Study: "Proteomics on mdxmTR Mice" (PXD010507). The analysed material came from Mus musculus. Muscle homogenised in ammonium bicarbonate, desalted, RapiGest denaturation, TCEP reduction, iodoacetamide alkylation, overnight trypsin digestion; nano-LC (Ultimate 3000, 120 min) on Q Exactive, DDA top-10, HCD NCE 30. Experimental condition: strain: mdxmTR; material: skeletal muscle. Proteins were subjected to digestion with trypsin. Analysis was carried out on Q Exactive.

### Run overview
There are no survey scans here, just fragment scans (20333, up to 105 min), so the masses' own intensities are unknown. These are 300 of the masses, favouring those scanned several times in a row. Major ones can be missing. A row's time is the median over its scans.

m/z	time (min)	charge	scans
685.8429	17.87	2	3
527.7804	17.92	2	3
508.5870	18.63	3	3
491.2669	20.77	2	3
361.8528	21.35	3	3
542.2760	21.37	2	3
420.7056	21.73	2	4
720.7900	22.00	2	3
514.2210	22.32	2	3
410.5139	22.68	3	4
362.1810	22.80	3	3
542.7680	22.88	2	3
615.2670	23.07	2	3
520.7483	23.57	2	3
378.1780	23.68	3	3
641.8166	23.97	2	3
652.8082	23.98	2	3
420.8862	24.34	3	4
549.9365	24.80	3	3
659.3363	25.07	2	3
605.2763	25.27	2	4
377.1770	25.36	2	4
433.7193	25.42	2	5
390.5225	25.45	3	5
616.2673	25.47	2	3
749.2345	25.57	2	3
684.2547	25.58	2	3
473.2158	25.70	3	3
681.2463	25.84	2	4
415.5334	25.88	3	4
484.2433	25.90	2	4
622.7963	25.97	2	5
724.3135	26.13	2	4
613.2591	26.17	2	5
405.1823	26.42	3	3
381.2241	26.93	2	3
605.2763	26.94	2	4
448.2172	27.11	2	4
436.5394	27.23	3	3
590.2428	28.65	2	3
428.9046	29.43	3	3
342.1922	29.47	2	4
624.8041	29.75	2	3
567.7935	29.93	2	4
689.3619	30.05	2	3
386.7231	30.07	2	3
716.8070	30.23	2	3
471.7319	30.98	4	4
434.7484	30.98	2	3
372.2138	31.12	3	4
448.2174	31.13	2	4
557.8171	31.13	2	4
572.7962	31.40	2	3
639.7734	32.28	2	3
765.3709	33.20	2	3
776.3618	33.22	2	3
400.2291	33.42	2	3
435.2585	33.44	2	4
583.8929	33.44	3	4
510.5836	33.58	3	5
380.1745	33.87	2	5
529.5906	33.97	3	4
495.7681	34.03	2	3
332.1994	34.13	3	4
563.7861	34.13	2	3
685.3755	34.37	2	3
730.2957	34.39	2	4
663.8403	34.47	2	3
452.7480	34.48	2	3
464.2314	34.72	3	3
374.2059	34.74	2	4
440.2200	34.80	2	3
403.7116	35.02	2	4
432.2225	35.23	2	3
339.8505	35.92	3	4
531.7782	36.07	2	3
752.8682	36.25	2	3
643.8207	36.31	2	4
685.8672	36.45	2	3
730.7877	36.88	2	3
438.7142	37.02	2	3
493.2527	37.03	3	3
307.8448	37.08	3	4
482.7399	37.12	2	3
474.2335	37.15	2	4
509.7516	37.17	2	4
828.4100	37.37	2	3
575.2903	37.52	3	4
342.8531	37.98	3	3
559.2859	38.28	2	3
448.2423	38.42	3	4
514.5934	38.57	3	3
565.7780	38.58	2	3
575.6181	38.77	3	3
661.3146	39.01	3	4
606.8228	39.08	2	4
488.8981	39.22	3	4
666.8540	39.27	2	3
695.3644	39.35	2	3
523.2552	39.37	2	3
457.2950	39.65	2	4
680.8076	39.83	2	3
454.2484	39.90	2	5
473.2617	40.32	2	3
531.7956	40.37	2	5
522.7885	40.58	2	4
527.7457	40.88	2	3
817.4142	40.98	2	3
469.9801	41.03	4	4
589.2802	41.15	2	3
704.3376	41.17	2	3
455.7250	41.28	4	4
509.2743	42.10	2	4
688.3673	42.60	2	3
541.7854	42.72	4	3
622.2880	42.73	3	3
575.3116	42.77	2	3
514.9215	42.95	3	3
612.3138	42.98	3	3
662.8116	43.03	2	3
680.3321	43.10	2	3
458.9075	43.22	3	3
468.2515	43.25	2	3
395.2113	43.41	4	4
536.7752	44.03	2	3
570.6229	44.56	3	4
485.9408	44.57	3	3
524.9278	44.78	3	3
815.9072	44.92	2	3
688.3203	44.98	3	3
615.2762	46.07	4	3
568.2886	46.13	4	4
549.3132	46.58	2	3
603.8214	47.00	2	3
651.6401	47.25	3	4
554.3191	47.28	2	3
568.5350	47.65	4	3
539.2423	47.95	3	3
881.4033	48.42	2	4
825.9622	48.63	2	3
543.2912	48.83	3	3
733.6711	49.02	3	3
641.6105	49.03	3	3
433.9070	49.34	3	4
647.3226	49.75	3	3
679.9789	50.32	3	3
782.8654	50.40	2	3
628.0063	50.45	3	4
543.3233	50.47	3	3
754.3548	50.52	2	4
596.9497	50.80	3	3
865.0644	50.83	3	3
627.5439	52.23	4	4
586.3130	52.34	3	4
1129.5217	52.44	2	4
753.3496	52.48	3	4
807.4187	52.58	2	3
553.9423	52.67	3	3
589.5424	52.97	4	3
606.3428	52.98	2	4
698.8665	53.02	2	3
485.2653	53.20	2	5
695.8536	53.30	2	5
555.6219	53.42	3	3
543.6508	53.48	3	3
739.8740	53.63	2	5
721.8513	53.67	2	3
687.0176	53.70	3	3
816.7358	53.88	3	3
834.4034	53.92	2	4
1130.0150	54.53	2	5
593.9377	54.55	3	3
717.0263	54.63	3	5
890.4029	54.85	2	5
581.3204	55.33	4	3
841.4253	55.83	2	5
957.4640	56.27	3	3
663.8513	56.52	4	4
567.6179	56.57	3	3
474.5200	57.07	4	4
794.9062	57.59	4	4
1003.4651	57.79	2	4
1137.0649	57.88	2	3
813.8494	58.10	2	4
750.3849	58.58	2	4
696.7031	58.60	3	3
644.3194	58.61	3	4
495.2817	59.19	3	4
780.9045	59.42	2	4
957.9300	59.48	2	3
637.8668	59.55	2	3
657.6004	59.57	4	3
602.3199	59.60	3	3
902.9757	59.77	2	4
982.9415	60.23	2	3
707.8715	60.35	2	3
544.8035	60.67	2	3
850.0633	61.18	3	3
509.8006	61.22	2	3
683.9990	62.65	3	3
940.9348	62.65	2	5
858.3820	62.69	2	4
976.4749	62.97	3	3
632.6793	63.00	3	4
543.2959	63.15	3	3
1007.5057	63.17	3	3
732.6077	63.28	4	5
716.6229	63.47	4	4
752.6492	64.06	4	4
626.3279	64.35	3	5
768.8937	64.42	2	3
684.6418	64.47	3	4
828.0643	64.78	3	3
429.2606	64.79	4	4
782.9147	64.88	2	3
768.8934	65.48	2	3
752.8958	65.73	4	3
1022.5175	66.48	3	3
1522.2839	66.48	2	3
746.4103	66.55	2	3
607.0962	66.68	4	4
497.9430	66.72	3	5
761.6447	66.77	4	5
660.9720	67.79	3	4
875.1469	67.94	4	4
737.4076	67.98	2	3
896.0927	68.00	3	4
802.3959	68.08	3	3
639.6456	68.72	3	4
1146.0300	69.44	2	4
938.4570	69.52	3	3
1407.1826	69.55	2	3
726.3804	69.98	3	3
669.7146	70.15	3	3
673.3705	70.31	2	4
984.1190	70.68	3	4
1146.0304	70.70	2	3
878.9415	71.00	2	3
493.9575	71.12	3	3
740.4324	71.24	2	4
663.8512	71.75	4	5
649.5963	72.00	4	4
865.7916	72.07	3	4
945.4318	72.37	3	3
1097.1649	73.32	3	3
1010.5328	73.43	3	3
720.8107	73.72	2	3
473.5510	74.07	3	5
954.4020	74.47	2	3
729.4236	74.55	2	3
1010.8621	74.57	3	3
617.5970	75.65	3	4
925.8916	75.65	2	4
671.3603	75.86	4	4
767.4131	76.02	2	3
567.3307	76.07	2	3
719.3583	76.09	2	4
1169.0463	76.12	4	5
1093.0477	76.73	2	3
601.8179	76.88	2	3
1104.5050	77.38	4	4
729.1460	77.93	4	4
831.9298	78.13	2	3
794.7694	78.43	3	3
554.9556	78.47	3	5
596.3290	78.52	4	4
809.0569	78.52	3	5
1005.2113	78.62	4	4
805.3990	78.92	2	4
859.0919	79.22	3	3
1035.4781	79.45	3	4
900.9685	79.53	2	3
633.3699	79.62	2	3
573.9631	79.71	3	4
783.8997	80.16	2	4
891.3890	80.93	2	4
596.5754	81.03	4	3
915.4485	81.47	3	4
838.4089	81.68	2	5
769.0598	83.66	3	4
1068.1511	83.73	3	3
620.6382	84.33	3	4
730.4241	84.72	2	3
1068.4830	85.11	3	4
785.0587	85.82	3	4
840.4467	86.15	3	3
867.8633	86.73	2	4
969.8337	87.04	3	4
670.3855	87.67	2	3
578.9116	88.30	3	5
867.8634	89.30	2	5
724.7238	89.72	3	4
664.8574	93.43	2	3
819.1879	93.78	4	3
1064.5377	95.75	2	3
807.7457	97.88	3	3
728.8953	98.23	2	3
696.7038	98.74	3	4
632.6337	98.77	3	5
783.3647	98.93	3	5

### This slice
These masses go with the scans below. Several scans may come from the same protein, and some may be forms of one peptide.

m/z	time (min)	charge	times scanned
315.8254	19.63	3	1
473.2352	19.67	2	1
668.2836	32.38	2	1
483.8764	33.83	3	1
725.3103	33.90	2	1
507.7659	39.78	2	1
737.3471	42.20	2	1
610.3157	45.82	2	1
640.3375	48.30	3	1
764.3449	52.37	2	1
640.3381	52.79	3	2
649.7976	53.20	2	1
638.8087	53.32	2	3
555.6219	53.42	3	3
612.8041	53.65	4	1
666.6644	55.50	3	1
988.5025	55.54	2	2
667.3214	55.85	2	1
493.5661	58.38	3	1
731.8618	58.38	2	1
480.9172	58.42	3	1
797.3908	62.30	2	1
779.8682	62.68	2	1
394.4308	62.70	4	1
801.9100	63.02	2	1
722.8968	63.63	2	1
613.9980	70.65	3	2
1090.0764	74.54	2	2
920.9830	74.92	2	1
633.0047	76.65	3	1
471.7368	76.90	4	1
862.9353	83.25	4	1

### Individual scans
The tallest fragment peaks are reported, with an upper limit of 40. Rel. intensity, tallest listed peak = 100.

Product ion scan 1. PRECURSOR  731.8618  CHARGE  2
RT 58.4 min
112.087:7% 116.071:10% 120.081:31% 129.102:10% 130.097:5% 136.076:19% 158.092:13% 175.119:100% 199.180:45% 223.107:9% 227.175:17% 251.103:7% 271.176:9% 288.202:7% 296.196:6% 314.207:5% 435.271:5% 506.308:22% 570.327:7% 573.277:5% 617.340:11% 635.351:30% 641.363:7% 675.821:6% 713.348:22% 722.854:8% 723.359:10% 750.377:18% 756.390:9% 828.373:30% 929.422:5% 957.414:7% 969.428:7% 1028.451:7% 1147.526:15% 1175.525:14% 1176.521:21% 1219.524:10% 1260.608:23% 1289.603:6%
Best match: LLSYVDDEAFIR with a sodium ion in place of a proton (+21.982 Da); the site is not settled
ID confidence: very likely
Close rivals: none close
From: Glycogen phosphorylase, muscle form (Pygm, Q9WUB3)
Annotated peaks: 175.119 = y1, 199.180 = a2, 120.081 = F immonium, 635.351 = y5, 828.373 = b7, 713.348 = b6, 506.308 = y4, 136.076 = Y immonium, 750.377 = y6, 227.175 = b2, 1147.526 = a10, 1175.525 = b10, 158.092 = y1-NH3, 617.340 = y5-H2O, 723.359 = precursor-H2O²⁺+i, 1219.524 = y10-NH3, 223.107 = SY-CO internal, 271.176 = y2-NH3, 722.854 = precursor-H2O²⁺, 957.414 = b8, 288.202 = y2, 251.103 = SY internal, 1028.451 = b9, 112.087 = R-NH3 immonium, 969.428 = y8-NH3, 296.196 = b3-H2O, 929.422 = a8, 314.207 = b3, 435.271 = y3

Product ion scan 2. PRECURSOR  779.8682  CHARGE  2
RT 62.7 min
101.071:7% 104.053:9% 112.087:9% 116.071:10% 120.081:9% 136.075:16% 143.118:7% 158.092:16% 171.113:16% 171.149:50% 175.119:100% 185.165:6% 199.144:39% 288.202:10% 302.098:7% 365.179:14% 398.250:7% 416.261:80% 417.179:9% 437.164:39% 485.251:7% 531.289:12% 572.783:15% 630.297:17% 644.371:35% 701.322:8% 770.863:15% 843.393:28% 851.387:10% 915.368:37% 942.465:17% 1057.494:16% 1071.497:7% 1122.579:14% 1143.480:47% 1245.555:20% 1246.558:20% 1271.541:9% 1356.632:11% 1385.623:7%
Best match: IGEDYISDLDQLR, carrying a sodium ion in place of a proton (+21.982 Da) at an undetermined site
ID confidence: very likely
Close rivals: none close
From: Glycogen phosphorylase, muscle form (Pygm, Q9WUB3)
Annotated peaks: 175.119 = y1, 416.261 = y3, 1143.480 = b10, 437.164 = b4, 915.368 = b8, 644.371 = y5, 171.113 = b2, 158.092 = y1-NH3, 136.075 = Y immonium, 770.863 = precursor-H2O²⁺, 1122.579 = y9, 531.289 = y4, 288.202 = y2, 112.087 = R-NH3 immonium, 1271.541 = b11, 101.071 = Q immonium, 398.250 = y3-H2O, 143.118 = a2

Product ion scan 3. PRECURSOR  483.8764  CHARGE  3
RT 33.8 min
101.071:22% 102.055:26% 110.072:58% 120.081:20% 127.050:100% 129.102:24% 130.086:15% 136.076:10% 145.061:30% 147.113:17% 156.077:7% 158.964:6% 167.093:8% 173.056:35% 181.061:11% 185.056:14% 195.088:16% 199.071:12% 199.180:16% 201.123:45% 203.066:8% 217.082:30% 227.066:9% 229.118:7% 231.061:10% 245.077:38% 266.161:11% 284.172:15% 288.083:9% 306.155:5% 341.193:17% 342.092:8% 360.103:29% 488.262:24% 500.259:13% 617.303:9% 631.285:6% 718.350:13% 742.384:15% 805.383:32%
Best match: GDDEDISTEFGHK
ID confidence: near certain
Close rivals: none close
From: Histidine rich calcium binding protein (Hrc, G5E8J6)
Annotated peaks: 110.072 = H immonium, 173.056 = b2, 805.383 = y7, 145.061 = a2, 360.103 = DDE internal, 102.055 = E immonium, 488.262 = y4, 129.102 = y1-H2O, 120.081 = F immonium, 341.193 = y3, 147.113 = y1, 284.172 = y2, 130.086 = y1-NH3, 718.350 = y6, 266.161 = y2-H2O, 617.303 = y5, 288.083 = b3, 342.092 = DDE-H2O internal

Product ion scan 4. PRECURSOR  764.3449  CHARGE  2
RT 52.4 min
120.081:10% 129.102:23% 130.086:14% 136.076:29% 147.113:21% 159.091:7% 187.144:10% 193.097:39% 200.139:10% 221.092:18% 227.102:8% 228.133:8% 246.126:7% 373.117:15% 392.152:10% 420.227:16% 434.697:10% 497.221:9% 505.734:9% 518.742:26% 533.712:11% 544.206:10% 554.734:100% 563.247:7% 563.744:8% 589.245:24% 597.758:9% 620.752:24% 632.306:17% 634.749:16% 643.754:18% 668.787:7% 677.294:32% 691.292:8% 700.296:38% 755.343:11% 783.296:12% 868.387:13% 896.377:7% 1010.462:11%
Best match: GYLGPEQLPDC(+57.02)LK + a calcium ion in place of two protons (+37.947 Da) (site open)
ID confidence: very likely
Close rivals: none close
From: Malate dehydrogenase, mitochondrial (Mdh2, P08249)
Annotated peaks: 193.097 = a2, 136.076 = Y immonium, 589.245 = y10-NH3²⁺, 129.102 = y1-H2O, 147.113 = y1, 221.092 = b2, 632.306 = y5, 420.227 = y3, 373.117 = PDC(+57.02) internal, 130.086 = y1-NH3, 868.387 = a8, 783.296 = b7, 755.343 = precursor-H2O²⁺, 597.758 = y10²⁺, 896.377 = b8

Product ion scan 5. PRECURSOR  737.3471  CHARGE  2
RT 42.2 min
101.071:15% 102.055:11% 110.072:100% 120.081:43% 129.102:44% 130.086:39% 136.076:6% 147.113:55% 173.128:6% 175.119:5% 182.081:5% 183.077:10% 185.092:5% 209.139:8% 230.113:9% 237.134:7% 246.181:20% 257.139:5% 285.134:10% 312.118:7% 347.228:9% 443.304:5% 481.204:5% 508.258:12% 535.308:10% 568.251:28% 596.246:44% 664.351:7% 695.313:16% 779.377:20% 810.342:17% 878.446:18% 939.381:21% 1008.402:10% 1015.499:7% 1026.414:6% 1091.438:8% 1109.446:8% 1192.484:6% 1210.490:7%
Best match: (-17.03)-QAEFHVDESTTVK
ID confidence: near certain
Close rivals: none close
From: Alpha-1-antitrypsin 1-5 (Serpina1e, Q00898)
Annotated peaks: 110.072 = H immonium, 147.113 = y1, 129.102 = y1-H2O, 596.246 = b5, 120.081 = F immonium, 130.086 = y1-NH3, 568.251 = a5, 939.381 = b8, 246.181 = y2, 779.377 = y7, 878.446 = y8, 810.342 = b7, 695.313 = b6, 101.071 = Q immonium, 508.258 = y9²⁺, 102.055 = E immonium, 535.308 = y5, 285.134 = FH internal, 183.077 = b2, 1008.402 = b9-H2O, 347.228 = y3, 209.139 = HV-CO internal, 1109.446 = b10-H2O, 1210.490 = b11-H2O, 664.351 = y6, 1015.499 = y9, 312.118 = b3, 237.134 = HV internal, 1026.414 = b9, 257.139 = FH-CO internal, 481.204 = HVDE internal

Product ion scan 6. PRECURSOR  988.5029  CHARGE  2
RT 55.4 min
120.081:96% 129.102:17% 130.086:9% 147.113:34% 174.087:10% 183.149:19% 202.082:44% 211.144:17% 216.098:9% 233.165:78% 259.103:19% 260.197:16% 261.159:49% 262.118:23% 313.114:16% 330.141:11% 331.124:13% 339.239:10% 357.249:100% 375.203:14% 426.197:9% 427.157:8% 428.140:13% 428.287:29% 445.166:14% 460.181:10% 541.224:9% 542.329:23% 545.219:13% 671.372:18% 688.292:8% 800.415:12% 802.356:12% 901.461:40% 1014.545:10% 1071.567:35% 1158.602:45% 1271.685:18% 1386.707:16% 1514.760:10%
Best match: IFNSGADLSGITEENAPLK
ID confidence: near certain
Close rivals: none close
From: Alpha-1-antitrypsin 1-5 (Serpina1e, Q00898)
Annotated peaks: 357.249 = y3, 120.081 = F immonium, 233.165 = a2, 261.159 = b2, 1158.602 = y11, 202.082 = NS internal, 901.461 = y8, 1071.567 = y10, 147.113 = y1, 428.287 = y4, 262.118 = FN internal, 542.329 = y5, 183.149 = PL-CO internal, 259.103 = NSG internal, 671.372 = y6, 1271.685 = y12, 129.102 = y1-H2O, 211.144 = PL internal, 260.197 = y2, 1386.707 = y13, 375.203 = b3, 331.124 = SGAD internal, 800.415 = y7, 330.141 = NSGA internal, 174.087 = NS-CO internal, 1014.545 = y9, 1514.760 = y15, 339.239 = y3-H2O, 130.086 = y1-NH3, 216.098 = SGA internal, 688.292 = b7-NH3

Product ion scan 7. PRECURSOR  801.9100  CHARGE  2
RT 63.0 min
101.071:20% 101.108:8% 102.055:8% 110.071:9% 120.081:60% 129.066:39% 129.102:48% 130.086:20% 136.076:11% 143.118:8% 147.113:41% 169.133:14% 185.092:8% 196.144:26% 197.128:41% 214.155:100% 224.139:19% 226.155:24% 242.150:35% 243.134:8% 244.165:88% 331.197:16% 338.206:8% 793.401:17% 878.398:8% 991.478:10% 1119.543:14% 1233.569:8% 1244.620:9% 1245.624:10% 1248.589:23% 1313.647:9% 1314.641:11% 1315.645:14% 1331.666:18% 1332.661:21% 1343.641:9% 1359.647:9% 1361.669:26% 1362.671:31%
Best match: unidentified

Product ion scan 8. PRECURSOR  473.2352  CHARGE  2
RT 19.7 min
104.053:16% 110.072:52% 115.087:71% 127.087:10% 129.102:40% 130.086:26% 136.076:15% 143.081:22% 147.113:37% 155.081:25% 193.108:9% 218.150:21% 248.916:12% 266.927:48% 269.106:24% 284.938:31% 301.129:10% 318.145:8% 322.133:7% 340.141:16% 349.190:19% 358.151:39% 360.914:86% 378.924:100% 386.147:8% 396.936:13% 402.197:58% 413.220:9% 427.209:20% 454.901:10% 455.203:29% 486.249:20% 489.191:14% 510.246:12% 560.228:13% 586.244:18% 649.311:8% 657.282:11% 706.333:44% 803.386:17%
Best match: AAPGYHMAK
ID confidence: near certain
Close rivals: none close
From: Glycogen phosphorylase, muscle form (Pygm, Q9WUB3) (or a close relative)
Annotated peaks: 115.087 = a2, 402.197 = y7²⁺, 110.072 = H immonium, 706.333 = y6, 129.102 = y1-H2O, 358.151 = GYH internal, 147.113 = y1, 455.203 = PGYH internal, 130.086 = y1-NH3, 155.081 = PG internal, 269.106 = HM internal, 143.081 = b2, 218.150 = y2, 486.249 = y4, 349.190 = y3, 586.244 = PGYHM internal, 803.386 = y7, 340.141 = HMA internal, 104.053 = M immonium, 136.076 = Y immonium, 489.191 = GYHM internal, 657.282 = PGYHMA internal, 127.087 = PG-CO internal, 301.129 = YH internal, 649.311 = y5, 318.145 = PGY internal

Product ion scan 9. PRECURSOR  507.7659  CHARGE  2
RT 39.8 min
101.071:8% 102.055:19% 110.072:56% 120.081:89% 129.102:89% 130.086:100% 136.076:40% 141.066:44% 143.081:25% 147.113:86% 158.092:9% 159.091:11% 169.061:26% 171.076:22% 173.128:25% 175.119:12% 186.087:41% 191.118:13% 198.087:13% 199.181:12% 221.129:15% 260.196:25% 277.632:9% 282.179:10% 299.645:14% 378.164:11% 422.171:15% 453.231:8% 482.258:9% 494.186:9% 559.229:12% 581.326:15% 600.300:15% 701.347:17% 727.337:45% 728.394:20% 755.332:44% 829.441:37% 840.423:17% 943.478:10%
Best match: ANTFVAELK plus a sodium ion in place of a proton (+21.982 Da), site not determined
ID confidence: very likely
Close rivals: none close
From: Malate dehydrogenase, mitochondrial (Mdh2, P08249)
Annotated peaks: 130.086 = y1-NH3, 120.081 = F immonium, 129.102 = y1-H2O, 147.113 = y1, 727.337 = a7, 755.332 = b7, 186.087 = b2, 829.441 = y7, 169.061 = b2-NH3, 260.196 = y2, 728.394 = y6, 581.326 = y5, 943.478 = y8, 482.258 = y4, 158.092 = a2

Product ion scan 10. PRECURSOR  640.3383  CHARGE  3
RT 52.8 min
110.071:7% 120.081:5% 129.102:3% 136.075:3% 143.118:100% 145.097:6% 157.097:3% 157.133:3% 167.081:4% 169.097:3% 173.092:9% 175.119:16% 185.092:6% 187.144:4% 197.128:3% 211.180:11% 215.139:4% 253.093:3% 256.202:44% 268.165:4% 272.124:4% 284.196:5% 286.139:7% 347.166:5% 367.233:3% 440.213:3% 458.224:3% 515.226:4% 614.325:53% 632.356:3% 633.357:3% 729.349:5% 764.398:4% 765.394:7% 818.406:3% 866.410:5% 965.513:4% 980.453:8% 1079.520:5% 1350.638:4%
Best match: (+57.02)-LITAIGDVVNHDPAVGDR
ID confidence: likely
Close rivals: none close
From: Glycogen phosphorylase, muscle form (Pygm, Q9WUB3), if the peptide is right
Annotated peaks: 143.118 = a1, 614.325 = y6, 256.202 = a2, 175.119 = y1, 173.092 = TA internal, 980.453 = y9, 286.139 = IGD internal, 110.071 = H immonium, 145.097 = TA-CO internal, 1079.520 = y10, 347.166 = y3, 866.410 = y8, 284.196 = b2, 729.349 = y7, 187.144 = IT-CO internal, 1350.638 = y13, 272.124 = GDV internal, 215.139 = IT internal, 268.165 = PAV internal, 157.097 = VG internal, 818.406 = y16²⁺, 253.093 = HD internal, 197.128 = IT-H2O internal, 367.233 = b3-H2O, 440.213 = PAVGD internal, 129.102 = VG-CO internal, 169.097 = PA internal

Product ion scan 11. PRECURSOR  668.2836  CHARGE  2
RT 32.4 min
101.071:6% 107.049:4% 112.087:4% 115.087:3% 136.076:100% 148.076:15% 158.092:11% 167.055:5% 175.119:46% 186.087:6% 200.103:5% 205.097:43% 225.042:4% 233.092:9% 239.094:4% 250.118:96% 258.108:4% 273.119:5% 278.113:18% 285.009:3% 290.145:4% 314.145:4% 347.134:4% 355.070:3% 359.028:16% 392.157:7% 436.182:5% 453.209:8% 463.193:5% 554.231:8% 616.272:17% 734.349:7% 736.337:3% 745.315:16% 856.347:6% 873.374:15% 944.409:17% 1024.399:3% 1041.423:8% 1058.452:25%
Best match: (+57.02)-GYNAQEYYDR
ID confidence: likely
Close rivals: none close
From: Glycogen phosphorylase, muscle form (Pygm, Q9WUB3), if the peptide is right
Annotated peaks: 136.076 = Y immonium, 250.118 = a2, 175.119 = y1, 1058.452 = y8, 278.113 = b2, 616.272 = y4, 944.409 = y7, 745.315 = y5, 873.374 = y6, 158.092 = y1-NH3, 453.209 = y3, 1041.423 = y8-NH3, 392.157 = b3, 101.071 = Q immonium, 856.347 = y6-NH3, 186.087 = NA internal, 273.119 = y2-NH3, 436.182 = y3-NH3, 200.103 = AQ internal, 463.193 = b4, 290.145 = y2, 258.108 = QE internal, 112.087 = R-NH3 immonium, 314.145 = NAQ internal

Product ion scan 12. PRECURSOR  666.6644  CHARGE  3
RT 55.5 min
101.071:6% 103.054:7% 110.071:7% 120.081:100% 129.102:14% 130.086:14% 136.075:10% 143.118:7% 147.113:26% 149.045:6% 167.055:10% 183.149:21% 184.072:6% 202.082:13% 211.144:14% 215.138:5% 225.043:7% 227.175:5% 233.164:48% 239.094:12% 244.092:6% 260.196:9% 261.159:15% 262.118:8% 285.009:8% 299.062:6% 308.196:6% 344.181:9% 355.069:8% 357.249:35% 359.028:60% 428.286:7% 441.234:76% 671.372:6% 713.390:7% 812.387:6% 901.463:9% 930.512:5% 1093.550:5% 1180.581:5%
Compared with scan 6, the neutral mass is about 21.98 Da heavier. The peaks in common include scan 6's b2, y1, y2, y3, y4 and y6. Shifted by that mass: scan 6's y10 to 1093.550, y11 to 1180.581.
Best match: IFNSGADLSGITEENAPLK with a sodium ion in place of a proton (+21.982 Da); the site is not settled
ID confidence: very likely
Close rivals: none close
From: Alpha-1-antitrypsin 1-5 (Serpina1e, Q00898)
Annotated peaks: 120.081 = F immonium, 233.164 = a2, 357.249 = y3, 147.113 = y1, 183.149 = PL-CO internal, 261.159 = b2, 211.144 = PL internal, 129.102 = y1-H2O, 130.086 = y1-NH3, 202.082 = NS internal, 260.196 = y2, 262.118 = FN internal, 428.286 = y4, 184.072 = NS-H2O internal, 812.387 = y16²⁺, 671.372 = y6, 244.092 = EN internal, 215.138 = IT internal, 1093.550 = y10, 1180.581 = y11

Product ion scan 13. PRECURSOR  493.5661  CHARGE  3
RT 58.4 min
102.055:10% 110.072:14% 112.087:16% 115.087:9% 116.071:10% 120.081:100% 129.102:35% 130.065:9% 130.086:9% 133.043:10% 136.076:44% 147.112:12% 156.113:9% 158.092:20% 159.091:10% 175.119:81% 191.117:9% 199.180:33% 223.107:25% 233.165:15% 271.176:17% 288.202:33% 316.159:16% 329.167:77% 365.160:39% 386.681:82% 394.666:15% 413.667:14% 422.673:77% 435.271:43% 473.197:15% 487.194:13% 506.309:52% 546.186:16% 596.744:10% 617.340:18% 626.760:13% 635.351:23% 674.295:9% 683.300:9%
Against scan 1, the neutral mass is about 15.97 Da heavier. The peaks in common include that scan's y1, y2, y3, y4 and y5.
Best match: LLSYVDDEAFIR + a calcium ion in place of two protons (+37.947 Da) (site open)
ID confidence: very likely
Close rivals: none close
From: Glycogen phosphorylase, muscle form (Pygm, Q9WUB3)
Annotated peaks: 120.081 = F immonium, 175.119 = y1, 506.309 = y4, 136.076 = Y immonium, 435.271 = y3, 288.202 = y2, 199.180 = a2, 635.351 = y5, 158.092 = y1-NH3, 617.340 = y5-H2O, 271.176 = y2-NH3, 112.087 = R-NH3 immonium, 394.666 = y6²⁺, 626.760 = y10²⁺, 102.055 = E immonium, 674.295 = y11-H2O²⁺, 683.300 = y11²⁺

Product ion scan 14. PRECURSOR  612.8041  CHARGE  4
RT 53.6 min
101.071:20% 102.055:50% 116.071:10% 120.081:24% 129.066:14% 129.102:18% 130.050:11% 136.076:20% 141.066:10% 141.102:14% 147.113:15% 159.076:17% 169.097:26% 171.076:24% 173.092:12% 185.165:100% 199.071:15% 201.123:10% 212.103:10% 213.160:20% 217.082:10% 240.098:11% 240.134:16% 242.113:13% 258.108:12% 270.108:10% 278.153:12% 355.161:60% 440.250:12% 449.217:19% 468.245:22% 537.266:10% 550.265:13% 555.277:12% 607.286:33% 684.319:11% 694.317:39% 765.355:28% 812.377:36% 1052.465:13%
Best match: VIPAADLSEQISTAGTEASGTGNMK
ID confidence: very likely
Close rivals: none close
From: Glycogen phosphorylase, muscle form (Pygm, Q9WUB3)
Annotated peaks: 185.165 = a2, 355.161 = PAAD internal, 102.055 = E immonium, 694.317 = y7, 607.286 = y6, 765.355 = y8, 468.245 = PAADL internal, 213.160 = b2, 101.071 = Q immonium, 449.217 = y4, 129.102 = y1-H2O, 240.134 = PAA internal, 147.113 = y1, 1052.465 = y11, 550.265 = y5, 555.277 = PAADLS internal, 278.153 = y2, 258.108 = AAD internal

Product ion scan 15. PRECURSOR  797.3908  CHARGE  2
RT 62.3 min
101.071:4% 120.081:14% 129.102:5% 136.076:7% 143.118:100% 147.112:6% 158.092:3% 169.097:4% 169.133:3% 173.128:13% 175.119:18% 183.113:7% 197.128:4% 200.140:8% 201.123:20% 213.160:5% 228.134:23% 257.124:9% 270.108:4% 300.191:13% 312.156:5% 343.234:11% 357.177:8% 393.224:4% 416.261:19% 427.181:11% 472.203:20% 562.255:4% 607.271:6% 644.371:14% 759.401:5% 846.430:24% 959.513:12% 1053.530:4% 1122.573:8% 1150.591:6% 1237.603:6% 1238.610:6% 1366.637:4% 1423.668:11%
Compared with scan 2, the neutral mass is about 35.05 Da heavier. The peaks in common include scan 2's y1, y3, y5 and y9. Shifted by that mass: that scan's b4 to 472.203.
Best match: (+57.02)-IGEDYISDLDQLR
ID confidence: very likely
Close rivals: none close
From: Glycogen phosphorylase, muscle form (Pygm, Q9WUB3)
Annotated peaks: 143.118 = a1, 846.430 = y7, 228.134 = b2, 472.203 = b4, 201.123 = IS internal, 416.261 = y3, 175.119 = y1, 644.371 = y5, 173.128 = IS-CO internal, 959.513 = y8, 1423.668 = y12, 1122.573 = y9, 200.140 = a2, 357.177 = b3, 183.113 = IS-H2O internal, 136.076 = Y immonium, 1238.610 = y10+i, 1237.603 = y10, 759.401 = y6, 1366.637 = y11, 101.071 = Q immonium, 158.092 = y1-NH3

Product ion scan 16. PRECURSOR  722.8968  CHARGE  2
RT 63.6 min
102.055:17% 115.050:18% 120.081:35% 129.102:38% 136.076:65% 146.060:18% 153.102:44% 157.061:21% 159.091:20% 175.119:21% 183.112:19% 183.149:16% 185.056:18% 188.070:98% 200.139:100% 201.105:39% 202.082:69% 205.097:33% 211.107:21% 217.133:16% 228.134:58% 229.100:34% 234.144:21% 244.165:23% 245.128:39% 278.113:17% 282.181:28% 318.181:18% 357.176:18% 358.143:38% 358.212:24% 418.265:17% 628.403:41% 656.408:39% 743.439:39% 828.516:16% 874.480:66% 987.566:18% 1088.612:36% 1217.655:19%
Best match: NLETLMSPLGITR
ID confidence: near certain
Close rivals: none close
From: Alpha-1-antitrypsin 1-5 (Serpina1e, Q00898)
Annotated peaks: 200.139 = a2, 874.480 = y8, 228.134 = b2, 656.408 = y6, 743.439 = y7, 1088.612 = y10, 211.107 = b2-NH3, 175.119 = y1, 1217.655 = y11, 987.566 = y9, 357.176 = b3, 102.055 = E immonium

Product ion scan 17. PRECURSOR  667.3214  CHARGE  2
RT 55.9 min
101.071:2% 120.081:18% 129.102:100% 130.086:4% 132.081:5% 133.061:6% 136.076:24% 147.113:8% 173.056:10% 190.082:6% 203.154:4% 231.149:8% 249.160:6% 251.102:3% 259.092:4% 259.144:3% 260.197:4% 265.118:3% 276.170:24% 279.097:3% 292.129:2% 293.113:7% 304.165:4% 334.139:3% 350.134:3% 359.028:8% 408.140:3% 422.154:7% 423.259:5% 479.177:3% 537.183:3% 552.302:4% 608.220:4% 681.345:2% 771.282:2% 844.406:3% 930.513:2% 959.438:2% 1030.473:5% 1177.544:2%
Best match: (+57.02)-VFADYEEYIK
ID confidence: very likely
Close rivals: none close
From: Glycogen phosphorylase, muscle form (Pygm, Q9WUB3)
Annotated peaks: 129.102 = a1, 276.170 = a2, 136.076 = Y immonium, 120.081 = F immonium, 147.113 = y1, 293.113 = YE internal, 422.154 = YEE internal, 1030.473 = y8, 423.259 = y3, 130.086 = y1-NH3, 260.197 = y2, 304.165 = b2, 259.092 = EE internal, 552.302 = y4, 408.140 = DYE internal, 844.406 = y6, 537.183 = DYEE internal, 251.102 = DY-CO internal, 279.097 = DY internal, 479.177 = ADYE internal, 334.139 = FAD internal, 350.134 = ADY internal, 265.118 = YE-CO internal, 959.438 = y7, 1177.544 = y9, 681.345 = y5

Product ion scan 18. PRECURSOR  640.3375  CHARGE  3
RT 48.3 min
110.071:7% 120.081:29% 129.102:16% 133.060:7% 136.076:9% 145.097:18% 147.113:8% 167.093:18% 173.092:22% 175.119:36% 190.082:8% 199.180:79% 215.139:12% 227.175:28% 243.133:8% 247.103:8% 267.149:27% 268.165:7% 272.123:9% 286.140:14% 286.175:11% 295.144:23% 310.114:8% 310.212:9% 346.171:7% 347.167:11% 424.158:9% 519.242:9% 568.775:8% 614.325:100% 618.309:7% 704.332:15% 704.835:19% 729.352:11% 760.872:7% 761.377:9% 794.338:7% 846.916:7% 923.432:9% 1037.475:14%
Best match: LITAIGDVVNH(+57.02)DPAVGDR
ID confidence: very likely
Close rivals: none close
From: Glycogen phosphorylase, muscle form (Pygm, Q9WUB3)
Annotated peaks: 614.325 = y6, 199.180 = a2, 175.119 = y1, 227.175 = b2, 173.092 = TA internal, 704.835 = y13²⁺+i, 145.097 = TA-CO internal, 704.332 = y13²⁺, 1037.475 = y9, 286.140 = IGD internal, 215.139 = IT internal, 729.352 = y7, 286.175 = ITA internal, 347.167 = y3, 923.432 = y8, 272.123 = GDV internal, 310.212 = b3-H2O, 761.377 = y14²⁺+i, 424.158 = NH(+57.02)D internal, 519.242 = y9²⁺, 568.775 = y10²⁺, 310.114 = H(+57.02)D internal, 846.916 = y16²⁺, 760.872 = y14²⁺, 618.309 = y11²⁺, 268.165 = PAV internal, 110.071 = H immonium

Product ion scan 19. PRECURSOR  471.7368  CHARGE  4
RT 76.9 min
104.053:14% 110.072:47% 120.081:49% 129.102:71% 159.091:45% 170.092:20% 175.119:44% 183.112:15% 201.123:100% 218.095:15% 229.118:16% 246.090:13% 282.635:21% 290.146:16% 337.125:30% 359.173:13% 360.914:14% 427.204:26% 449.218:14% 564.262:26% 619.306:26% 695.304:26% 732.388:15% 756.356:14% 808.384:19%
Best match: DLFKDIVNMLMHHDR
ID confidence: near certain
Close rivals: none close
From: Glycogen phosphorylase, muscle form (Pygm, Q9WUB3)
Annotated peaks: 201.123 = a2, 120.081 = F immonium, 110.072 = H immonium, 175.119 = y1, 695.304 = y5, 564.262 = y4, 427.204 = y3, 619.306 = b5, 282.635 = y4²⁺, 808.384 = y6, 229.118 = b2, 290.146 = y2, 218.095 = NM-CO internal, 732.388 = b6, 104.053 = M immonium, 359.173 = NML internal, 246.090 = NM internal

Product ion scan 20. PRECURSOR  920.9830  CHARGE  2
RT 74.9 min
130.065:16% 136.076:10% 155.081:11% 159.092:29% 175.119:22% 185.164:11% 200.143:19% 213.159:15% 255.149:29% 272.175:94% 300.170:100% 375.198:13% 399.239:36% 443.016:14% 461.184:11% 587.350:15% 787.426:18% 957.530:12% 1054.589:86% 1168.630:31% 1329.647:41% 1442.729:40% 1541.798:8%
Best match: WLVLC(+57.02)N(+0.98)PGLAEVIAER
ID confidence: near certain
Close rivals: none close
From: Glycogen phosphorylase, muscle form (Pygm, Q9WUB3)
Annotated peaks: 300.170 = b2, 272.175 = a2, 1054.589 = y10, 1329.647 = y12, 1442.729 = y13, 399.239 = b3, 159.092 = W immonium, 175.119 = y1, 787.426 = y7, 213.159 = LV internal, 587.350 = y5, 375.198 = y3, 957.530 = y9, 185.164 = LV-CO internal, 155.081 = PG internal, 1541.798 = y14

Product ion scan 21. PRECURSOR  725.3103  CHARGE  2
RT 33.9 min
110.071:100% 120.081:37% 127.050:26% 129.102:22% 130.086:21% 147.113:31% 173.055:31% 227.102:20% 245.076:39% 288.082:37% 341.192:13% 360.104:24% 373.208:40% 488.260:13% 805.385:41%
Same neutral mass as scan 3, in a different charge state and at about the same time. Recurring here: that scan's b2, b3, y1, y3, y4 and y7.
Best match: GDDEDISTEFGHK
ID confidence: near certain
Close rivals: none close
From: Histidine rich calcium binding protein (Hrc, G5E8J6)
Annotated peaks: 110.071 = H immonium, 805.385 = y7, 245.076 = DE internal, 120.081 = F immonium, 288.082 = b3, 173.055 = b2, 147.113 = y1, 360.104 = DDE internal, 129.102 = y1-H2O, 130.086 = y1-NH3, 488.260 = y4, 341.192 = y3

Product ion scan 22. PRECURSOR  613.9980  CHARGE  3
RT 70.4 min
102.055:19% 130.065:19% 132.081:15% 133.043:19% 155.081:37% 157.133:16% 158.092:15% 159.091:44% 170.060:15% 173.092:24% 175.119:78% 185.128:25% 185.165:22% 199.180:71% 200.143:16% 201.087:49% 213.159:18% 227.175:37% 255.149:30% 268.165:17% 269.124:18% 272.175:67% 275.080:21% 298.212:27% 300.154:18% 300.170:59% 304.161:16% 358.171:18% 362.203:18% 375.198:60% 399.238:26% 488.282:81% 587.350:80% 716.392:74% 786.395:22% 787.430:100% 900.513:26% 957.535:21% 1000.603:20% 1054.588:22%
Relative to scan 20, this peptide measures about 0.98 Da lighter. Shared peaks include that scan's b2, b3, y1, y3, y5, y7, y9 and y10.
Best match: WLVLC(+57.02)NPGLAEVIAER
ID confidence: near certain
Close rivals: none close
From: Glycogen phosphorylase, muscle form (Pygm, Q9WUB3)
Annotated peaks: 787.430 = y7, 488.282 = y4, 587.350 = y5, 175.119 = y1, 716.392 = y6, 272.175 = a2, 375.198 = y3, 300.170 = b2, 201.087 = AE internal, 159.091 = W immonium, 155.081 = PG internal, 900.513 = y8, 399.238 = b3, 185.128 = LA internal, 173.092 = AE-CO internal, 1054.588 = y10, 185.165 = LV-CO internal, 786.395 = b6, 275.080 = C(+57.02)N internal, 957.535 = y9, 102.055 = E immonium, 133.043 = C(cam) immonium, 358.171 = y3-NH3, 213.159 = LV internal, 300.154 = AEV internal, 269.124 = NPG internal, 268.165 = PGL internal, 157.133 = LA-CO internal, 304.161 = y2, 158.092 = y1-NH3

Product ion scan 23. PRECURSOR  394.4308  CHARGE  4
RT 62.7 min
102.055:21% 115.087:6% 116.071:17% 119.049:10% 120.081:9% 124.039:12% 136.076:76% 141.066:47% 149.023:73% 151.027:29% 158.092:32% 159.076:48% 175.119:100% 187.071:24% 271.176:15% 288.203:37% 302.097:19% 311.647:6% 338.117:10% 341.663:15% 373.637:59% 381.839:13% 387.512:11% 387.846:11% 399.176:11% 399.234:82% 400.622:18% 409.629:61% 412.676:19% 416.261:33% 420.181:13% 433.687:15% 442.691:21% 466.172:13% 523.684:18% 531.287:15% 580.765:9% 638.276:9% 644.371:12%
Against scan 15, this peptide measures about 19.07 Da lighter. The peaks in common include scan 15's y1, y3 and y5.
Best match: IGEDYISDLDQLR + a calcium ion in place of two protons (+37.947 Da) (site open)
ID confidence: very likely
Close rivals: none close
From: Glycogen phosphorylase, muscle form (Pygm, Q9WUB3)
Annotated peaks: 175.119 = y1, 399.234 = y3-NH3, 136.076 = Y immonium, 159.076 = GE-CO internal, 288.203 = y2, 416.261 = y3, 158.092 = y1-NH3, 187.071 = GE internal, 442.691 = y7²⁺, 102.055 = E immonium, 302.097 = GED internal, 433.687 = y7-H2O²⁺, 531.287 = y4, 271.176 = y2-NH3, 644.371 = y5, 399.176 = y6²⁺, 580.765 = y9²⁺, 638.276 = y10²⁺

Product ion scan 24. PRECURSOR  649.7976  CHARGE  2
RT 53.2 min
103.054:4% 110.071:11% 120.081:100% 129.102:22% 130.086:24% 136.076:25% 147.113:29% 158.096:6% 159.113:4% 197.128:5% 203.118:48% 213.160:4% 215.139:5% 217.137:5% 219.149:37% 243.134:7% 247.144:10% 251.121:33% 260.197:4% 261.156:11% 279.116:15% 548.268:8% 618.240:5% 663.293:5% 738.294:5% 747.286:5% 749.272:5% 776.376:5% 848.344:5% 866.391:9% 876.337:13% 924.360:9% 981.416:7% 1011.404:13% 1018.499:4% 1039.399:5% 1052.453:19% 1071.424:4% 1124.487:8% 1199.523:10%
Best match: VFADYEEYIK with a sodium ion in place of a proton (+21.982 Da); the site is not settled
ID confidence: very likely
Close rivals: none close
From: Glycogen phosphorylase, muscle form (Pygm, Q9WUB3)
Annotated peaks: 120.081 = F immonium, 219.149 = a2, 147.113 = y1, 136.076 = Y immonium, 130.086 = y1-NH3, 129.102 = y1-H2O, 1052.453 = y8, 1011.404 = a8, 876.337 = b7, 247.144 = b2, 1199.523 = y9, 866.391 = y6, 981.416 = y7, 1039.399 = b8, 848.344 = a7, 260.197 = y2

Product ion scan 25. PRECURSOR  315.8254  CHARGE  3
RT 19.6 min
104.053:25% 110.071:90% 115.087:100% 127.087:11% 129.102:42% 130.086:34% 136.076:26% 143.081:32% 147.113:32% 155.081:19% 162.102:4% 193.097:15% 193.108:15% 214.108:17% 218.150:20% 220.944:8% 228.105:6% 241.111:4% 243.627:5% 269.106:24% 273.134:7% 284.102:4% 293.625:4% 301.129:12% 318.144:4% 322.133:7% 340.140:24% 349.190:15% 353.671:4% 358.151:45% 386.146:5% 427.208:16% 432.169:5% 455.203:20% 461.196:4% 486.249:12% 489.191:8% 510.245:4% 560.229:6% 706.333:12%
The same neutral mass as scan 8, at another charge and at about the same time. The peaks in common include that scan's b2, y1, y2, y3, y4 and y6.
Best match: AAPGYHMAK
ID confidence: near certain
Close rivals: none close
From: Glycogen phosphorylase, muscle form (Pygm, Q9WUB3) (or a close relative)
Annotated peaks: 115.087 = a2, 110.071 = H immonium, 358.151 = GYH internal, 129.102 = y1-H2O, 130.086 = y1-NH3, 147.113 = y1, 143.081 = b2, 136.076 = Y immonium, 104.053 = M immonium, 340.140 = HMA internal, 269.106 = HM internal, 455.203 = PGYH internal, 218.150 = y2, 155.081 = PG internal, 349.190 = y3, 301.129 = YH internal, 486.249 = y4, 706.333 = y6, 127.087 = PG-CO internal, 489.191 = GYHM internal, 273.134 = YH-CO internal, 243.627 = y4²⁺, 432.169 = YHM internal, 318.144 = PGY internal, 241.111 = HM-CO internal, 353.671 = y6²⁺

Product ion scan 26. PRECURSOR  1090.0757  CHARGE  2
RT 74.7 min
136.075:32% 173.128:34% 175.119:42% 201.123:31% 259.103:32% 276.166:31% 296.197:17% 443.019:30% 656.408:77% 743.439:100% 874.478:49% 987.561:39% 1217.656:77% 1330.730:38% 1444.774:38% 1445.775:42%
Against scan 16, the neutral mass is about 734.36 Da heavier. Recurring here: scan 16's y1, y6, y7, y8, y9 and y11.
Best match: LSISGNYNLETLMSPLGITR
ID confidence: near certain
Close rivals: none close
From: Alpha-1-antitrypsin 1-5 (Serpina1e, Q00898)
Annotated peaks: 743.439 = y7, 1217.656 = y11, 656.408 = y6, 874.478 = y8, 1445.775 = y13+i, 175.119 = y1, 987.561 = y9, 1444.774 = y13, 1330.730 = y12, 173.128 = a2, 136.075 = Y immonium, 259.103 = SGN internal, 201.123 = b2, 276.166 = y2, 296.197 = b3-H2O

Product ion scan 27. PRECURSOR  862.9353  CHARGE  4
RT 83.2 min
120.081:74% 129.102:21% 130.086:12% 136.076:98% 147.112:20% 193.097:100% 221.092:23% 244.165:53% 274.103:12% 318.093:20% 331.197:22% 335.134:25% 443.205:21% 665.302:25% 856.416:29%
Best match: GYNAQEYYDRIPELRQIIEQLSSGFFSPK
ID confidence: toss-up
Close rivals: none close
From: Glycogen phosphorylase, muscle form (Pygm, Q9WUB3), if the peptide is right
Annotated peaks: 193.097 = a2, 136.076 = Y immonium, 120.081 = F immonium, 244.165 = y2, 856.416 = y8, 335.134 = b3, 221.092 = b2, 331.197 = y3, 129.102 = y1-H2O, 147.112 = y1, 130.086 = y1-NH3

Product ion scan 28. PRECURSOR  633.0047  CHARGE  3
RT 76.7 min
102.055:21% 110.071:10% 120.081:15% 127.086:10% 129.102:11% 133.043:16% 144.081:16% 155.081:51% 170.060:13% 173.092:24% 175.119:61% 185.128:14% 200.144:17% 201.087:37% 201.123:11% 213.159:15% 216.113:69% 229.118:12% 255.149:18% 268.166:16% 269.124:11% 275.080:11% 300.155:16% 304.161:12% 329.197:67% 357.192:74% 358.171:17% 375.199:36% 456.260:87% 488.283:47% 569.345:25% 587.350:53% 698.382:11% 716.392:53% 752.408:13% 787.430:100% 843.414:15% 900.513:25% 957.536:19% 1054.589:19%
Against scan 22, the neutral mass is about 57.02 Da heavier. Shared peaks include that scan's y3, y4, y5, y6, y7, y8, y9 and y10. Shifted by that mass: scan 22's b2 to 357.192, b3 to 456.260, b6 to 843.414.
Best match: (+57.02)-WLVLC(+57.02)NPGLAEVIAER
ID confidence: likely
Close rivals: none close
From: Glycogen phosphorylase, muscle form (Pygm, Q9WUB3), if the peptide is right
Annotated peaks: 787.430 = y7, 456.260 = b3, 357.192 = b2, 216.113 = a1, 329.197 = a2, 175.119 = y1, 587.350 = y5, 716.392 = y6, 155.081 = PG internal, 488.283 = y4, 201.087 = AE internal, 375.199 = y3, 900.513 = y8, 569.345 = b4, 173.092 = AE-CO internal, 102.055 = E immonium, 957.536 = y9, 1054.589 = y10, 358.171 = y3-NH3, 133.043 = C(cam) immonium, 300.155 = AEV internal, 268.166 = PGL internal, 213.159 = LV internal, 843.414 = b6, 185.128 = LA internal, 304.161 = y2, 229.118 = EV internal, 698.382 = y6-H2O, 275.080 = C(+57.02)N internal, 269.124 = NPG internal, 201.123 = EV-CO internal, 127.086 = PG-CO internal

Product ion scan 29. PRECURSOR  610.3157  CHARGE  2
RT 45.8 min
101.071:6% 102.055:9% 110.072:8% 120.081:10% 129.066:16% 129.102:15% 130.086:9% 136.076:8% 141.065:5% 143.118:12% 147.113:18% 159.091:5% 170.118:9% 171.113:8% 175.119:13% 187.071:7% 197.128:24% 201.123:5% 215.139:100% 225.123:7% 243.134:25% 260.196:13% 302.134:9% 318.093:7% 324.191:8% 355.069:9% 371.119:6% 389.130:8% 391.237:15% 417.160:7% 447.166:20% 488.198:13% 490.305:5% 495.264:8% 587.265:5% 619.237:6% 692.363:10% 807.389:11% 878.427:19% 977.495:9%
Best match: EIVADSDVMLK
ID confidence: near certain
Close rivals: none close
From: Cytosolic 5'-nucleotidase 3A (Nt5c3a, Q9D020)
Annotated peaks: 215.139 = a2, 243.134 = b2, 878.427 = y8, 147.113 = y1, 129.102 = y1-H2O, 391.237 = y3, 260.196 = y2, 143.118 = VA-CO internal, 807.389 = y7, 692.363 = y6, 130.086 = y1-NH3, 102.055 = a1, 977.495 = y9, 302.134 = SDV internal, 324.191 = b3-H2O, 171.113 = VA internal, 389.130 = ADSD internal, 318.093 = DSD internal, 417.160 = DSDV internal, 225.123 = b2-H2O, 187.071 = AD internal, 490.305 = y4

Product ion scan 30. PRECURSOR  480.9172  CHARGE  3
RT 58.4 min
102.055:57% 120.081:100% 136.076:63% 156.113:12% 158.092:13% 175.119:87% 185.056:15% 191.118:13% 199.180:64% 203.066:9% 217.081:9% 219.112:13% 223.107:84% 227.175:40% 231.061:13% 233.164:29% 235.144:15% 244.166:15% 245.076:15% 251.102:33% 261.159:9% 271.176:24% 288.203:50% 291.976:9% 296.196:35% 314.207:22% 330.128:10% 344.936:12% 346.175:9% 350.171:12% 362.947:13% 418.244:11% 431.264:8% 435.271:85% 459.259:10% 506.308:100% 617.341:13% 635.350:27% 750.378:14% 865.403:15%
Compared with scan 1, the neutral mass is about 21.98 Da lighter. The peaks in common include scan 1's b2, b3, y1, y2, y3, y4, y5 and y6.
Best match: LLSYVDDEAFIR
ID confidence: near certain
Close rivals: none close
From: Glycogen phosphorylase, muscle form (Pygm, Q9WUB3)
Annotated peaks: 120.081 = F immonium, 506.308 = y4, 175.119 = y1, 435.271 = y3, 223.107 = SY-CO internal, 199.180 = a2, 136.076 = Y immonium, 102.055 = E immonium, 288.203 = y2, 227.175 = b2, 296.196 = b3-H2O, 251.102 = SY internal, 233.164 = FI-CO internal, 635.350 = y5, 271.176 = y2-NH3, 314.207 = b3, 865.403 = y7, 245.076 = DE internal, 750.378 = y6, 158.092 = y1-NH3, 231.061 = DD internal, 617.341 = y5-H2O, 219.112 = AF internal, 191.118 = AF-CO internal, 350.171 = SYV internal, 418.244 = y3-NH3, 330.128 = VDD internal, 459.259 = b4-H2O, 261.159 = FI internal, 217.081 = DE-CO internal, 203.066 = DD-CO internal

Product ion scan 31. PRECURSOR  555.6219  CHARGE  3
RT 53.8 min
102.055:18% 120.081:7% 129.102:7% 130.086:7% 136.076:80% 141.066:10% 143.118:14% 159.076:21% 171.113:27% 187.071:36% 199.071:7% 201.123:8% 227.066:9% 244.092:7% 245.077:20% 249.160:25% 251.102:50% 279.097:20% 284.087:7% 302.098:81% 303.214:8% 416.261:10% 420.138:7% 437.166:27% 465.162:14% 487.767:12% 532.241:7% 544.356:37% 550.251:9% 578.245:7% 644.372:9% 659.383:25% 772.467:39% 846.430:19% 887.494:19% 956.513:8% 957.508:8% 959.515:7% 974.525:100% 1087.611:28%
Best match: IGEDYISDLDQLRK
ID confidence: near certain
Close rivals: none close
From: Glycogen phosphorylase, muscle form (Pygm, Q9WUB3)
Annotated peaks: 974.525 = y8, 302.098 = GED internal, 136.076 = Y immonium, 251.102 = DY-CO internal, 772.467 = y6, 544.356 = y4, 187.071 = GE internal, 1087.611 = y9, 171.113 = b2, 659.383 = y5, 159.076 = GE-CO internal, 245.077 = ED internal, 279.097 = DY internal, 887.494 = y7, 102.055 = E immonium, 143.118 = a2, 465.162 = GEDY internal, 487.767 = y8²⁺, 550.251 = a5, 227.066 = ED-H2O internal, 201.123 = IS internal, 303.214 = y2, 957.508 = y8-NH3, 956.513 = y8-H2O, 129.102 = y1-H2O, 244.092 = DQ internal, 578.245 = b5, 130.086 = y1-NH3, 284.087 = GED-H2O internal

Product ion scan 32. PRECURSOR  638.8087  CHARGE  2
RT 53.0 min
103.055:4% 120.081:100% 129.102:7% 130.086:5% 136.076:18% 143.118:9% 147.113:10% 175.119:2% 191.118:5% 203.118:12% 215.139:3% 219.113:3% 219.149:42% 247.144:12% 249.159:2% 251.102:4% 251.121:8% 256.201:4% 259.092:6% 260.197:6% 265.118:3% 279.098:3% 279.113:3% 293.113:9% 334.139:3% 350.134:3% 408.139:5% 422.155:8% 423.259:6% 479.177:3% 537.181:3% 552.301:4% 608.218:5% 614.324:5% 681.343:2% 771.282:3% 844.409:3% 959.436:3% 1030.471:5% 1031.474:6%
Against scan 17, this peptide measures about 57.03 Da lighter. Shared peaks include scan 17's y1, y2, y3, y4, y5, y6, y7 and y8. Shifted by that mass: scan 17's b2 to 247.144.
Best match: VFADYEEYIK
ID confidence: near certain
Close rivals: none close
From: Glycogen phosphorylase, muscle form (Pygm, Q9WUB3)
Annotated peaks: 120.081 = F immonium, 219.149 = a2, 136.076 = Y immonium, 247.144 = b2, 147.113 = y1, 293.113 = YE internal, 422.155 = YEE internal, 129.102 = y1-H2O, 259.092 = EE internal, 1031.474 = y8+i, 423.259 = y3, 260.197 = y2, 130.086 = y1-NH3, 1030.471 = y8, 191.118 = FA-CO internal, 408.139 = DYE internal, 552.301 = y4, 251.102 = DY-CO internal, 959.436 = y7, 844.409 = y6, 537.181 = DYEE internal, 279.098 = DY internal, 265.118 = YE-CO internal, 350.134 = ADY internal, 334.139 = FAD internal, 479.177 = ADYE internal, 219.113 = FA internal, 681.343 = y5

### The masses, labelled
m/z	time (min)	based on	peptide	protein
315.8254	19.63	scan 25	AAPGYHMAK	Pygm (or a close relative)
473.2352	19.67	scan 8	AAPGYHMAK	Pygm (or a close relative)
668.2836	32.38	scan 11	(+57.02)-GYNAQEYYDR (uncertain)	Pygm, if the peptide is right
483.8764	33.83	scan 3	GDDEDISTEFGHK	Hrc
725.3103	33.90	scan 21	GDDEDISTEFGHK	Hrc
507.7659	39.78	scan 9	ANTFVAELK and a sodium ion in place of a proton (+21.982 Da), position not fixed by the fragments	Mdh2
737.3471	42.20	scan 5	(-17.03)-QAEFHVDESTTVK	Serpina1e
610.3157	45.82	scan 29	EIVADSDVMLK	Nt5c3a
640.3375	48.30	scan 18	LITAIGDVVNH(+57.02)DPAVGDR	Pygm
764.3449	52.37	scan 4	GYLGPEQLPDC(+57.02)LK + a calcium ion in place of two protons (+37.947 Da) (site open)	Mdh2
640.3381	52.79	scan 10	(+57.02)-LITAIGDVVNHDPAVGDR (uncertain)	Pygm, if the peptide is right
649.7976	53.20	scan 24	VFADYEEYIK + a sodium ion in place of a proton (+21.982 Da) (site open)	Pygm
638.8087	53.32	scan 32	VFADYEEYIK	Pygm
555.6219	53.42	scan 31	IGEDYISDLDQLRK	Pygm
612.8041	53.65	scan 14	VIPAADLSEQISTAGTEASGTGNMK	Pygm
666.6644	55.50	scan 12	IFNSGADLSGITEENAPLK + a sodium ion in place of a proton (+21.982 Da) (site open)	Serpina1e
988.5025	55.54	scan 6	IFNSGADLSGITEENAPLK	Serpina1e
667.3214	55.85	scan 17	(+57.02)-VFADYEEYIK	Pygm
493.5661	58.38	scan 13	LLSYVDDEAFIR, carrying a calcium ion in place of two protons (+37.947 Da) at an undetermined site	Pygm
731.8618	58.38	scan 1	LLSYVDDEAFIR with a sodium ion in place of a proton (+21.982 Da); the site is not settled	Pygm
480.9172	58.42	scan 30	LLSYVDDEAFIR	Pygm
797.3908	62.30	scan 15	(+57.02)-IGEDYISDLDQLR	Pygm
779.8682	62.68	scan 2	IGEDYISDLDQLR with a sodium ion in place of a proton (+21.982 Da) (unlocalised)	Pygm
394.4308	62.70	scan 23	IGEDYISDLDQLR, carrying a calcium ion in place of two protons (+37.947 Da) at an undetermined site	Pygm
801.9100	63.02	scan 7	unknown	-
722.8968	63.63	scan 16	NLETLMSPLGITR	Serpina1e
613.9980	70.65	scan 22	WLVLC(+57.02)NPGLAEVIAER	Pygm
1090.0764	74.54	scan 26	LSISGNYNLETLMSPLGITR	Serpina1e
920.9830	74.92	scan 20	WLVLC(+57.02)N(+0.98)PGLAEVIAER	Pygm
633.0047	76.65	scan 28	(+57.02)-WLVLC(+57.02)NPGLAEVIAER (uncertain)	Pygm, if the peptide is right
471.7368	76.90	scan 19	DLFKDIVNMLMHHDR	Pygm
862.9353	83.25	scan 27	GYNAQEYYDRIPELRQIIEQLSSGFFSPK (uncertain)	Pygm, if the peptide is right

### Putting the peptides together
- Scans 1, 2, 8, 13, 14, 15, 17, 18, 19, 20, 22, 23, 24, 25, 30, 31 and 32: 9 peptides of Glycogen phosphorylase, muscle form (Pygm, Q9WUB3). These scans cover residues 492-533, 610-618, 623-640, 657-681, 757-771 and 774-783 of its 842 residues. 1 of the peptides could also come from a close relative. Scans 10, 11, 27 and 28 may belong here too.
- Scans 4 and 9: 2 peptides of Malate dehydrogenase, mitochondrial (Mdh2, P08249). These scans cover residues 79-91 and 177-185 of its 338 residues.
- Scans 5, 6, 12, 16 and 26: 4 peptides of Alpha-1-antitrypsin 1-5 (Serpina1e, Q00898). These scans cover residues 223-235 and 309-347 of its 413 residues.